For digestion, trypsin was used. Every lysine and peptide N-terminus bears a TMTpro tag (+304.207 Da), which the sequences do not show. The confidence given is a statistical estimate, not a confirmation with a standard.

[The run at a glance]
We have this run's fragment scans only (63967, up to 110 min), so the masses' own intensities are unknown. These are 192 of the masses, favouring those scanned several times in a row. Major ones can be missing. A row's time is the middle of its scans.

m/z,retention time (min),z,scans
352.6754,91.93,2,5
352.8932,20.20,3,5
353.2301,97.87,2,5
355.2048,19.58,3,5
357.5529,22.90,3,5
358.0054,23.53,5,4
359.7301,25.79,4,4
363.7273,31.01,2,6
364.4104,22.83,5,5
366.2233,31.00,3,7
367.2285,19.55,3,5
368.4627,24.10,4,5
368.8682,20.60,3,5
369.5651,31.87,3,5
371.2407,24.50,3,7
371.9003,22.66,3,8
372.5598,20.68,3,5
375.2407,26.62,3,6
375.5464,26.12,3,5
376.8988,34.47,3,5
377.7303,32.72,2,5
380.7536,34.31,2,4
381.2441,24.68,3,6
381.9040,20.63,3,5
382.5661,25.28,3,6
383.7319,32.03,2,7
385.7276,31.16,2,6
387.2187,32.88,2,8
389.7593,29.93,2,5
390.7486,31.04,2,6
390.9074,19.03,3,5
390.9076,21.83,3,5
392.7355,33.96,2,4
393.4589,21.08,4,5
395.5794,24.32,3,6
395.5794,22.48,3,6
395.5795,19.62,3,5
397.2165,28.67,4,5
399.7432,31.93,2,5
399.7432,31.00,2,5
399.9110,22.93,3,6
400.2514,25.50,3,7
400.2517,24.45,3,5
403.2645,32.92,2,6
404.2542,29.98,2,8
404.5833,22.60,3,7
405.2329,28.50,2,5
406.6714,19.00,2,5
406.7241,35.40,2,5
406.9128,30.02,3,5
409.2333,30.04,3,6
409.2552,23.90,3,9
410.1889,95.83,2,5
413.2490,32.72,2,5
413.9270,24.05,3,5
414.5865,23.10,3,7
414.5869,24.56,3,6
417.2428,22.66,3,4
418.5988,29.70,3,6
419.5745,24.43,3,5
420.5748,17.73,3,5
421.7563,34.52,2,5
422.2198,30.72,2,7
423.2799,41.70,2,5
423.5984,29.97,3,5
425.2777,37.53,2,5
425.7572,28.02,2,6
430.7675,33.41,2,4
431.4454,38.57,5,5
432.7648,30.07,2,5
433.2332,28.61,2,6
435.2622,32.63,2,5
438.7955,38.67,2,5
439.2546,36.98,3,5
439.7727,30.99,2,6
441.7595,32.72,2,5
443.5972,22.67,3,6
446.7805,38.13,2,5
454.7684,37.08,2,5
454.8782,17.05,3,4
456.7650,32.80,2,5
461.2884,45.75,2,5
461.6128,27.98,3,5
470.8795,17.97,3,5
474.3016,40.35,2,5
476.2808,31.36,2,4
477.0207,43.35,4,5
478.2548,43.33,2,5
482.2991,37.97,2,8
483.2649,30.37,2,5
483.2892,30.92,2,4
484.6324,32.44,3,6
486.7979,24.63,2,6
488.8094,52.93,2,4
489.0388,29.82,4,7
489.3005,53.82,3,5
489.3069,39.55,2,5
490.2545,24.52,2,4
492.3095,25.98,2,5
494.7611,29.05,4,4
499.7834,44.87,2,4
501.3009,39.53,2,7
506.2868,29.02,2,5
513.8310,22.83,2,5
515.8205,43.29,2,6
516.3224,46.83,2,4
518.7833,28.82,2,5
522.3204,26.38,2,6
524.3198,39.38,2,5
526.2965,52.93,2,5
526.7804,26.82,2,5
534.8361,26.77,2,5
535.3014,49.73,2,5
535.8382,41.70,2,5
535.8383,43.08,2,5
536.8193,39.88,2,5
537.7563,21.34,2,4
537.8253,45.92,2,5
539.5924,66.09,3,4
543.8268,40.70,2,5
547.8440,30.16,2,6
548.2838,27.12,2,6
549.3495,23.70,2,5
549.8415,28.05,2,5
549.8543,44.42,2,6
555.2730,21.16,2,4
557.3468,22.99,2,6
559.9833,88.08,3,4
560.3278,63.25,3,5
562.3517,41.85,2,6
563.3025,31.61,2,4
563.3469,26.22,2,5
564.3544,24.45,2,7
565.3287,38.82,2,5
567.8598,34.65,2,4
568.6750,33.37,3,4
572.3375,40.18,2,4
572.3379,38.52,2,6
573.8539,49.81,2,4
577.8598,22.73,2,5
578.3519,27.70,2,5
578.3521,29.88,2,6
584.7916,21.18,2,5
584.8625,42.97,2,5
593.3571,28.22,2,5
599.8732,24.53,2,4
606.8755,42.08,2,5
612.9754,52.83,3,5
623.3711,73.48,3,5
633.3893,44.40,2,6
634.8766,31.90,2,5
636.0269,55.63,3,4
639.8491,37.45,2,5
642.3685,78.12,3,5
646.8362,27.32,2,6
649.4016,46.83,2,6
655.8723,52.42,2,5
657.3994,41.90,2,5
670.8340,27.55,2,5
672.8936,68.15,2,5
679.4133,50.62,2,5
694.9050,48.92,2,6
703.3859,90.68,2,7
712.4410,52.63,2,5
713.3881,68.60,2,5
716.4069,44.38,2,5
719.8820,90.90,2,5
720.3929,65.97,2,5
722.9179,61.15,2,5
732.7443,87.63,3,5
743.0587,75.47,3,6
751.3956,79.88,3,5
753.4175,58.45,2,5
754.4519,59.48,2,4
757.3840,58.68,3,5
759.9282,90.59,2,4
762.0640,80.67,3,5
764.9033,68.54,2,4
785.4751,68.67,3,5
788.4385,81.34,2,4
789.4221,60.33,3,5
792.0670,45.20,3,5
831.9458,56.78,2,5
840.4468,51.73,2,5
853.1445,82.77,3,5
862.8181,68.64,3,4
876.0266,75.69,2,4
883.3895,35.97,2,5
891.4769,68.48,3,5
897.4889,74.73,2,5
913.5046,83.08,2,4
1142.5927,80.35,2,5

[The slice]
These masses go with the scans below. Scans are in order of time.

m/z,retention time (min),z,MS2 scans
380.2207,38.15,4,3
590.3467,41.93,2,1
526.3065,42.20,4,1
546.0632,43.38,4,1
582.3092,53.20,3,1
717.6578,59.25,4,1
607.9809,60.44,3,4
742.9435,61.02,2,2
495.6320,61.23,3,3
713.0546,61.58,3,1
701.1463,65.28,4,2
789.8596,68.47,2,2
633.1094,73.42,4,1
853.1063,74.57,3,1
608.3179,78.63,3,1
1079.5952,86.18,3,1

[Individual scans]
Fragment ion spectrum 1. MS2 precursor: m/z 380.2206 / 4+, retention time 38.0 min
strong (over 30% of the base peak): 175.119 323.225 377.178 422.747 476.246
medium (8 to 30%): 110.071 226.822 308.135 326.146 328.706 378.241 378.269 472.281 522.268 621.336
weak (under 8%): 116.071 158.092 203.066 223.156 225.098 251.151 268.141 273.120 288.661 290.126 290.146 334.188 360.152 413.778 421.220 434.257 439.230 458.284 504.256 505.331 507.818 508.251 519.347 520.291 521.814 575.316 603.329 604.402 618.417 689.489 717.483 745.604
Plausible peptides: {"TSHITVVVSDR": "99%"}
Fragment matches:
- 110.071: imm(H)
- 158.092: y1-NH3
- 175.119: y1
- 203.066: int SD
- 223.156: int HI-CO
- 225.098: int SH
- 251.151: int HI
- 273.120: y2-NH3
- 290.146: y2
- 360.152: y3-NH3
- 377.178: y3
- 378.269: a1
- 422.747: b5++
- 439.230: int SHIT
- 472.281: b6++
- 476.246: y4
- 521.814: b7++
- 575.316: y5

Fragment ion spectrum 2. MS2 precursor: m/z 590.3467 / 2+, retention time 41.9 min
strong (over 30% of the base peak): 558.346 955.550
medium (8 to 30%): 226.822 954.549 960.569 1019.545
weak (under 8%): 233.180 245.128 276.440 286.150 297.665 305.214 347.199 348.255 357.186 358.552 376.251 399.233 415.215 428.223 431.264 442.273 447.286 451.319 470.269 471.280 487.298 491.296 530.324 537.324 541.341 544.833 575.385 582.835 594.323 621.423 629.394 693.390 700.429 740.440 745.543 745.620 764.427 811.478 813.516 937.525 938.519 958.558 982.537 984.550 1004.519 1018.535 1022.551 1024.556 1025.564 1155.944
Plausible peptides: {"AAM[+15.9949]VALQR": "90%"}
Fragment matches:
- 286.150: y2-NH3
- 305.214: cleaved tag
- 348.255: a1
- 376.251: b1
- 399.233: y3-NH3
- 447.286: b2
- 470.269: y4-NH3
- 487.298: y4
- 530.324: b3-CH4SO
- 558.346: p-CH4SO++
- 594.323: b3
- 629.394: b4-CH4SO
- 693.390: b4
- 700.429: b5-CH4SO
- 740.440: y7-CH4SO
- 764.427: b5
- 813.516: b6-CH4SO

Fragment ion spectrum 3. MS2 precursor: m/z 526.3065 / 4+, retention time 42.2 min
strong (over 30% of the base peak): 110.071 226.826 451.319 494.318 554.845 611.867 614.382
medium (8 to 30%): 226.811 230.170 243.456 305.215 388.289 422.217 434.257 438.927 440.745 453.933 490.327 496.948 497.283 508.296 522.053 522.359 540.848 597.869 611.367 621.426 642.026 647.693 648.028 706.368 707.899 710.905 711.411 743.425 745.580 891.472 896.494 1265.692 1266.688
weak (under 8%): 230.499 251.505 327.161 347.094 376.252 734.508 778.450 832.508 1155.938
Plausible peptides: {"ELKENHEYK": "99%"}
Fragment matches:
- 110.071: imm(H)
- 305.215: cleaved tag
- 434.257: b1
- 440.745: y4++
- 451.319: y1
- 453.933: b6+++
- 490.327: b3++
- 496.948: b7+++
- 497.283: b7+++ isotope
- 522.053: p-NH3++++
- 554.845: b4++
- 611.867: b5++
- 614.382: y2
- 743.425: y3

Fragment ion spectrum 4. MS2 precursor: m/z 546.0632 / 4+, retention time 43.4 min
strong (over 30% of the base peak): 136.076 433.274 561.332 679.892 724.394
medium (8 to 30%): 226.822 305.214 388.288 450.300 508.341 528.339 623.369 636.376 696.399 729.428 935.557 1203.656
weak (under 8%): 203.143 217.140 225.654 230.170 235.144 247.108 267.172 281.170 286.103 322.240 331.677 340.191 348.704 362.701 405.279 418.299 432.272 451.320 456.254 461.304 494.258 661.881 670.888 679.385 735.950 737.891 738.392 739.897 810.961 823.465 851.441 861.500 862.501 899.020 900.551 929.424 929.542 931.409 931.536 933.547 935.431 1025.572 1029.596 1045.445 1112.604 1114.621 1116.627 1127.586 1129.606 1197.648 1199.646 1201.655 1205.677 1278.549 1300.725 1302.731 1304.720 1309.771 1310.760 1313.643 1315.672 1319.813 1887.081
Plausible peptides: {"QQYVSSEKDGK": "99%"}
Fragment matches:
- 136.076: imm(Y)
- 305.214: cleaved tag
- 405.279: a1
- 433.274: b1
- 451.320: y1
- 508.341: y2
- 528.339: y4++
- 561.332: b2
- 623.369: y3
- 636.376: y6++
- 670.888: y7-H2O++
- 679.892: y7++
- 696.399: a3
- 724.394: b3
- 729.428: y8++
- 810.961: y9++
- 823.465: b4

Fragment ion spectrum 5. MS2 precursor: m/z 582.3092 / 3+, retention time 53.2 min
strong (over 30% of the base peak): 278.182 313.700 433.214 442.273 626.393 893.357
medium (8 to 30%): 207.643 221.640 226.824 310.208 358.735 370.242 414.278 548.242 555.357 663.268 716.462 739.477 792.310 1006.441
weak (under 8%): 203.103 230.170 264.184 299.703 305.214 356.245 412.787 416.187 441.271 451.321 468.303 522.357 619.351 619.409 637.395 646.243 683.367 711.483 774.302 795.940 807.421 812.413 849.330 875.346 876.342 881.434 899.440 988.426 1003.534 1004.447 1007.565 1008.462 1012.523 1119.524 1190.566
Plausible peptides: {"HLALITEDDGNSR": "99%"}
Fragment matches:
- 221.640: b1++
- 278.182: b2++
- 305.214: cleaved tag
- 313.700: b3++
- 370.242: b4++
- 414.278: a1
- 416.187: y4-NH3
- 433.214: y4
- 442.273: b1
- 468.303: b6-H2O++
- 548.242: y5
- 555.357: b2
- 626.393: b3
- 646.243: y6-NH3
- 663.268: y6
- 711.483: a4
- 739.477: b4
- 774.302: y7-H2O
- 792.310: y7
- 875.346: y8-H2O
- 893.357: y8
- 988.426: y9-H2O
- 1006.441: y9
- 1119.524: y10
- 1190.566: y11

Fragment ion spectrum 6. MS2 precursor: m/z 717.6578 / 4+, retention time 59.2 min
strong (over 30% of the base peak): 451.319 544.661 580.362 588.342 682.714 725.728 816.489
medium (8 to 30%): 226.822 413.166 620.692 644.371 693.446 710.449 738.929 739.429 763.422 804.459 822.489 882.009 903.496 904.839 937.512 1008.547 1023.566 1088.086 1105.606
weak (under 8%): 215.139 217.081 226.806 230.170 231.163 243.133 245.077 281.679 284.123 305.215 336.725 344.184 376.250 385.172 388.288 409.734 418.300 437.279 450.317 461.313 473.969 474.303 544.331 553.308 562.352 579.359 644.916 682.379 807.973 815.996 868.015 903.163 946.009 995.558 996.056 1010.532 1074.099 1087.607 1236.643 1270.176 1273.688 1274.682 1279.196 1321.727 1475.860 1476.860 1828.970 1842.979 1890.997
Plausible peptides: {"RLVAEKNPDMPADELEK": "99%"}
Fragment matches:
- 215.139: int EL-CO
- 217.081: int DE-CO
- 231.163: b1++
- 243.133: int EL
- 245.077: int DE
- 281.679: y2-H2O++
- 284.123: int PAD
- 305.215: cleaved tag
- 413.166: int PADE
- 437.279: b5++
- 451.319: y1
- 461.313: b1
- 473.969: b7+++
- 474.303: b7+++ isotope
- 544.661: b9+++
- 553.308: y7++
- 562.352: y2-H2O
- 580.362: y2
- 588.342: b10+++
- 620.692: b11+++
- 644.371: b12+++
- 644.916: b6-NH3++
- 682.714: b13+++
- 693.446: y3
- 710.449: b7++
- 725.728: b14+++
- 763.422: b15+++
- 807.973: b9-NH3++
- 816.489: b9++
- 822.489: y4
- 882.009: b10++
- 937.512: y5
- 1008.547: y6
- 1023.566: b13++
- 1088.086: b14++
- 1105.606: y7
- 1236.643: y8

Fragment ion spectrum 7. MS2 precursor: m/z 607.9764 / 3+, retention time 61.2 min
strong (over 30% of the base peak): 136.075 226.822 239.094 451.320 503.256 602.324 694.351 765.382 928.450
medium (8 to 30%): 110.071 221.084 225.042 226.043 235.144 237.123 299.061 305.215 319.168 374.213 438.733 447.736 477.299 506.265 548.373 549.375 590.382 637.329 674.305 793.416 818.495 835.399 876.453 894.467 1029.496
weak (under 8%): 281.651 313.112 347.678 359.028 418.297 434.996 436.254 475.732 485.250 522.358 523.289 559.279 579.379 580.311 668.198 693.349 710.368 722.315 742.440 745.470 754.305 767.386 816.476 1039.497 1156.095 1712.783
Plausible peptides: {"MSGGGVTYYVEQAR": "99%"}
Fragment matches:
- 136.075: imm(Y)
- 305.215: cleaved tag
- 374.213: y3
- 436.254: b1
- 485.250: y4-H2O
- 503.256: y4
- 523.289: b2
- 580.311: b3
- 602.324: y5
- 637.329: b4
- 694.351: b5
- 765.382: y6
- 793.416: b6
- 876.453: b7-H2O
- 894.467: b7
- 928.450: y7
- 1029.496: y8

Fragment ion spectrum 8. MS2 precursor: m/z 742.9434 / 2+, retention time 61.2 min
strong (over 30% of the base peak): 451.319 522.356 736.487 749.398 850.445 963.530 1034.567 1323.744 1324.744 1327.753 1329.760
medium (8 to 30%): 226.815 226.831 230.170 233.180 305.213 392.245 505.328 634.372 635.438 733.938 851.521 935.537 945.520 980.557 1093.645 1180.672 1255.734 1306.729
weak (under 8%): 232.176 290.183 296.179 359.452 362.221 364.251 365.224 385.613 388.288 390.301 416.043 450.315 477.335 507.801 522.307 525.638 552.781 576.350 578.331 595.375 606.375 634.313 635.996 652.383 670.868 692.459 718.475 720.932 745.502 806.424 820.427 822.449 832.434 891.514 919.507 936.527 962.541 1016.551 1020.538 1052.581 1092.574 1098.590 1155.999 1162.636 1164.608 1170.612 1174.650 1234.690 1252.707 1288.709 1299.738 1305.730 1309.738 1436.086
Plausible peptides: {"SLEDTLAK": "99%"}
Fragment matches:
- 305.213: cleaved tag
- 364.251: a1
- 392.245: b1
- 451.319: y1
- 477.335: a2
- 505.328: b2
- 522.356: y2
- 606.375: a3
- 634.372: b3
- 635.438: y3
- 718.475: y4-H2O
- 733.938: p-H2O++
- 736.487: y4
- 749.398: b4
- 822.449: a5
- 832.434: b5-H2O
- 850.445: b5
- 851.521: y5
- 935.537: a6
- 945.520: b6-H2O
- 962.541: y6-H2O
- 963.530: b6
- 980.557: y6
- 1016.551: b7-H2O
- 1034.567: b7
- 1093.645: y7

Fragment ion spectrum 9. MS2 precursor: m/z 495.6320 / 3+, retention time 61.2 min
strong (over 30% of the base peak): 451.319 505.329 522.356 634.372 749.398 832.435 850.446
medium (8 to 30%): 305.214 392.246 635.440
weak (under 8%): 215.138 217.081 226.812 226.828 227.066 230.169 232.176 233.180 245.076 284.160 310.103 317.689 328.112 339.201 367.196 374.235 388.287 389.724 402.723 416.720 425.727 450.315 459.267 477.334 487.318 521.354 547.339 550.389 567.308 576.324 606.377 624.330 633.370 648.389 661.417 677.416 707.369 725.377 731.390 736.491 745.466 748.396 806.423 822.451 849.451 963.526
The same neutral mass as scan 8, in a different charge state and at about the same time. Shared peaks include that scan's b3, b4, b5, b6, y1, y2, y3 and y4.
Plausible peptides: {"SLEDTLAK": "99%"}
Fragment matches:
- 215.138: int TL
- 217.081: int DT
- 227.066: int ED-H2O
- 245.076: int ED
- 305.214: cleaved tag
- 392.246: b1
- 451.319: y1
- 477.334: a2
- 487.318: b2-H2O
- 505.329: b2
- 522.356: y2
- 606.377: a3
- 634.372: b3
- 635.440: y3
- 731.390: b4-H2O
- 736.491: y4
- 749.398: b4
- 822.451: a5
- 832.435: b5-H2O
- 850.446: b5
- 963.526: b6

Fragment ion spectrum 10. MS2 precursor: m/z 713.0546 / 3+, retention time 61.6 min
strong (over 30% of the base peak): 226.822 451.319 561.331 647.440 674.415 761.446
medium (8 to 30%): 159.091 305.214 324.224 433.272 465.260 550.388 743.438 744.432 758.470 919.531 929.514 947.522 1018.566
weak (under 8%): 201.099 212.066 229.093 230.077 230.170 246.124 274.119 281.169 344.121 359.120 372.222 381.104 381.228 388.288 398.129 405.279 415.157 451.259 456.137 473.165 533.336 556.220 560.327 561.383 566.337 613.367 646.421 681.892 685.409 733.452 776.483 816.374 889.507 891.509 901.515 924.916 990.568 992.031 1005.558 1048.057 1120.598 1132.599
Plausible peptides: {"QQLSWANNDEPVK": "99%"}
Fragment matches:
- 159.091: imm(W)
- 201.099: int NN-CO
- 229.093: int NN
- 230.077: int ND
- 246.124: int SW-CO
- 274.119: int SW
- 305.214: cleaved tag
- 324.224: y3++
- 344.121: int NND
- 359.120: int NDE
- 405.279: a1
- 415.157: int ANND
- 433.272: b1
- 451.319: y1
- 473.165: int NNDE
- 533.336: a2
- 550.388: y2
- 561.331: b2
- 646.421: a3
- 647.440: y3
- 674.415: b3
- 733.452: a4
- 743.438: b4-H2O
- 758.470: y4-H2O
- 761.446: b4
- 776.483: y4
- 891.509: y5
- 919.531: a5
- 929.514: b5-H2O
- 947.522: b5
- 990.568: a6
- 1005.558: y6
- 1018.566: b6
- 1132.599: b7

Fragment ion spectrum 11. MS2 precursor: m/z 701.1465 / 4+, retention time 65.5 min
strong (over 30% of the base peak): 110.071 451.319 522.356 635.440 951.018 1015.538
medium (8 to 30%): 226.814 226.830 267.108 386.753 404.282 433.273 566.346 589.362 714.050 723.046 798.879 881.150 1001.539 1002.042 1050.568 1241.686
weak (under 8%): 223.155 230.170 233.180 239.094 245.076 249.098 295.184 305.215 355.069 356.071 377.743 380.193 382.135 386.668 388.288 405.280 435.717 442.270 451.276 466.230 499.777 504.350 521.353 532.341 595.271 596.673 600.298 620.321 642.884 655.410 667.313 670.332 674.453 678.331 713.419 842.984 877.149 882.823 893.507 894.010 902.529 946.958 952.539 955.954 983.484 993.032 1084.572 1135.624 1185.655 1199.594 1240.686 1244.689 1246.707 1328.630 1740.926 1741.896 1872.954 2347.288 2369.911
Plausible peptides: {"QVGIPSELRTEGLTDEHIAK": "99%"}
Fragment matches:
- 110.071: imm(H)
- 245.076: int DE
- 249.098: int EH-H2O
- 267.108: int EH
- 305.215: cleaved tag
- 380.193: int EHI
- 382.135: int DEH
- 386.753: y4++
- 405.280: a1
- 433.273: b1
- 442.270: y5-H2O++
- 451.276: y5++
- 451.319: y1
- 499.777: y6-H2O++
- 504.350: a2
- 522.356: y2
- 532.341: b2
- 589.362: b3
- 635.440: y3
- 642.884: b9++
- 723.046: b17+++
- 842.984: b13++
- 893.507: b14++
- 894.010: y13++
- 951.018: b15++
- 993.032: y15-H2O++
- 1002.042: y15++
- 1015.538: b16++
- 1050.568: y16++
- 1135.624: y18++

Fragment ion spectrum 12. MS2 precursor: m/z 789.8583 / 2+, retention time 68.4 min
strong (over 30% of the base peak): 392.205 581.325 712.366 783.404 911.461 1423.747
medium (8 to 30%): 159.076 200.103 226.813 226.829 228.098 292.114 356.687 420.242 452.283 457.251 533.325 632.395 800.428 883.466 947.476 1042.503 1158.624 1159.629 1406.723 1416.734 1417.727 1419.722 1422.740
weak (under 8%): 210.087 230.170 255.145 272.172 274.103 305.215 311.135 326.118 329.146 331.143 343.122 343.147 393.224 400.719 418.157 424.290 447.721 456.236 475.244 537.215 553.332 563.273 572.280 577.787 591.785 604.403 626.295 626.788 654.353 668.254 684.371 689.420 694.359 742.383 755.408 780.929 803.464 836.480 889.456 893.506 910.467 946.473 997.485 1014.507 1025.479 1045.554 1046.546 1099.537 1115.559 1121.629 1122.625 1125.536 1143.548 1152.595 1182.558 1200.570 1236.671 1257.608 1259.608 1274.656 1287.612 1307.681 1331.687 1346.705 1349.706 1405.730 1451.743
Plausible peptides: {"FEMAQMTGSTGD": "99%"}
Fragment matches:
- 159.076: int TG
- 200.103: int AQ
- 274.103: y3-H2O
- 292.114: y3
- 305.215: cleaved tag
- 331.143: int MAQ
- 418.157: y5-H2O
- 424.290: a1
- 452.283: b1
- 537.215: y6
- 553.332: a2
- 581.325: b2
- 668.254: y7
- 684.371: a3
- 694.359: b3-H2O
- 712.366: b3
- 755.408: a4
- 783.404: b4
- 883.466: a5
- 911.461: b5
- 1014.507: a6
- 1025.479: b6-NH3
- 1042.503: b6
- 1115.559: a7
- 1125.536: b7-H2O
- 1143.548: b7
- 1182.558: b8-H2O
- 1200.570: b8
- 1259.608: a9
- 1287.612: b9
Further peaks fit a co-eluting peptide: DLVGFGVENAPR (2+, m/z 789.43): y2 272.172, y4 457.251, b2 533.325, b3 632.395, b4 689.420, y7 742.383, b5 836.480, y8 889.456, b6 893.506, y9 946.473, y11 1158.624

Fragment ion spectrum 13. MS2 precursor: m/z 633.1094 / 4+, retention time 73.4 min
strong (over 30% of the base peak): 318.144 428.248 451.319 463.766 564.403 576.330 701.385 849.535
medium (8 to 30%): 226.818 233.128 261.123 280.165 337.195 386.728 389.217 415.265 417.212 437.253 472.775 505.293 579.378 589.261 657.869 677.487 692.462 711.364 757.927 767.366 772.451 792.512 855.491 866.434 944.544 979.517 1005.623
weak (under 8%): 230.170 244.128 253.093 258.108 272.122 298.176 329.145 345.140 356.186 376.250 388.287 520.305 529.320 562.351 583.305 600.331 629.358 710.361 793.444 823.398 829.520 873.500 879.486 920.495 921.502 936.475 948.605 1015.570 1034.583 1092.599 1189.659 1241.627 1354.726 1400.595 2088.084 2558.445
Plausible peptides: {"AEAPVTAALSGAEIDHLQK": "99%"}
Fragment matches:
- 244.128: int TAA
- 253.093: int DH
- 258.108: int GAE
- 280.165: int PVT-H2O
- 298.176: int PVT
- 345.140: int SGAE
- 376.250: b1
- 415.265: y4++
- 451.319: y1
- 472.775: y5++
- 505.293: b2
- 529.320: y6++
- 562.351: y2-NH3
- 576.330: b3
- 579.378: y2
- 629.358: y8++
- 657.869: y9++
- 692.462: y3
- 701.385: y10++
- 757.927: y11++
- 772.451: b5
- 793.444: y12++
- 829.520: y4
- 855.491: b6-H2O
- 873.500: b6
- 879.486: y14++
- 1015.570: b8
Further peaks fit a co-eluting peptide: DYQPLLVSQVYDR (3+, m/z 634.01): b2 583.305, b3 711.364, y6 767.366, y7 866.434, b5 921.502, y8 979.517, b6 1034.583, y9 1092.599, y10 1189.659

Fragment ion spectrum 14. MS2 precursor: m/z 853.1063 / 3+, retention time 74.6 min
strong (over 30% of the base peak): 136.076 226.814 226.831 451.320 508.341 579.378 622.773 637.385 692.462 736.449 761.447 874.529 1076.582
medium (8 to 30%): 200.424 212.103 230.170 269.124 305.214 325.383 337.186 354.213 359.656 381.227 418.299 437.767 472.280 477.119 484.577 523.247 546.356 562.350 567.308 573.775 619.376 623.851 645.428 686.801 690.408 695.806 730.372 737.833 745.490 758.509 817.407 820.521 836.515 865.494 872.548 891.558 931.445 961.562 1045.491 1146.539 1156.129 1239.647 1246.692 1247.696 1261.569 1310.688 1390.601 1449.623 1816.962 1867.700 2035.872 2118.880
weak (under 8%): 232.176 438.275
Plausible peptides: {"FDYSNNTDELYAQIQK": "99%"}
Fragment matches:
- 136.076: imm(Y)
- 305.214: cleaved tag
- 437.767: y5-NH3++
- 451.320: y1
- 562.350: y2-NH3
- 567.308: b2
- 579.378: y2
- 692.462: y3
- 730.372: b3
- 817.407: b4
- 820.521: y4
- 874.529: y5-NH3
- 891.558: y5
- 931.445: b5
- 1045.491: b6
- 1146.539: b7
- 1261.569: b8
- 1390.601: b9

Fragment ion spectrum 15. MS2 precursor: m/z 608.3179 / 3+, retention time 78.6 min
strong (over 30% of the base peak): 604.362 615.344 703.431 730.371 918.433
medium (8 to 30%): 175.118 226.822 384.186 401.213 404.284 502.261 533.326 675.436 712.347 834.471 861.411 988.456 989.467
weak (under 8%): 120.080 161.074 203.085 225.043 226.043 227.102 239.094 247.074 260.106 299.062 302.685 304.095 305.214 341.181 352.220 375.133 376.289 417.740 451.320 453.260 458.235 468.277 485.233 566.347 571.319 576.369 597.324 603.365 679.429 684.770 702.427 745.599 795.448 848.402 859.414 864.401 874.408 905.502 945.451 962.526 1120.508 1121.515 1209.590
Plausible peptides: {"VEAVMAGMDITPER": "99%"}
Fragment matches:
- 175.118: y1
- 203.085: int MA
- 227.102: int PE
- 247.074: int MD
- 260.106: int MAG
- 304.095: int GMD
- 305.214: cleaved tag
- 375.133: int AGMD
- 376.289: a1
- 384.186: y3-NH3
- 401.213: y3
- 404.284: b1
- 485.233: y4-NH3
- 502.261: y4
- 533.326: b2
- 576.369: a3
- 604.362: b3
- 615.344: y5
- 675.436: a4
- 703.431: b4
- 730.371: y6
- 834.471: b5
- 861.411: y7
- 905.502: b6
- 918.433: y8
- 962.526: b7
- 989.467: y9
- 1120.508: y10
- 1121.515: y10 isotope

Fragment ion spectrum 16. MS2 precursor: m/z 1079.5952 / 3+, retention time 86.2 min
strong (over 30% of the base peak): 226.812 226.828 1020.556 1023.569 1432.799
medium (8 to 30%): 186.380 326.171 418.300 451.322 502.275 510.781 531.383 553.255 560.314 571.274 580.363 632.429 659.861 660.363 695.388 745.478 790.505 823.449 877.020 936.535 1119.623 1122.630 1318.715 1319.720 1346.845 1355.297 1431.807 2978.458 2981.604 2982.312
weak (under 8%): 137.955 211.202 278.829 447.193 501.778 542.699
Plausible peptides: {"LLTGTDDVQAIPVESASIVSLQDEK": "99%"}
Fragment matches:
- 326.171: int PVE
- 418.300: b1
- 451.322: y1
- 531.383: b2
- 571.274: int PVESAS
- 580.363: y2
- 632.429: b3
- 695.388: y3
- 790.505: b5
- 823.449: y4
- 936.535: y5
- 1020.556: b7
- 1023.569: y6
- 1119.623: b8
- 1122.630: y7
- 1318.715: b10
- 1319.720: b10 isotope
- 1431.807: b11

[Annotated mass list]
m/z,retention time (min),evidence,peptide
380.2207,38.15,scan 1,TSHITVVVSDR
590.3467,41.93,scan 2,AAM[+15.9949]VALQR
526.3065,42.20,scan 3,ELKENHEYK
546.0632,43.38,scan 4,QQYVSSEKDGK
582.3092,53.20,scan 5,HLALITEDDGNSR
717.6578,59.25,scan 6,RLVAEKNPDMPADELEK
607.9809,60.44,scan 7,MSGGGVTYYVEQAR
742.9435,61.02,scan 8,SLEDTLAK
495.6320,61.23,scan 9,SLEDTLAK
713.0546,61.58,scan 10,QQLSWANNDEPVK
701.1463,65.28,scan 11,QVGIPSELRTEGLTDEHIAK
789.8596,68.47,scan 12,FEMAQMTGSTGD
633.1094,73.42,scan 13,AEAPVTAALSGAEIDHLQK
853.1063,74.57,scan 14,FDYSNNTDELYAQIQK
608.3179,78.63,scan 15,VEAVMAGMDITPER
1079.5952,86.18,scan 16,LLTGTDDVQAIPVESASIVSLQDEK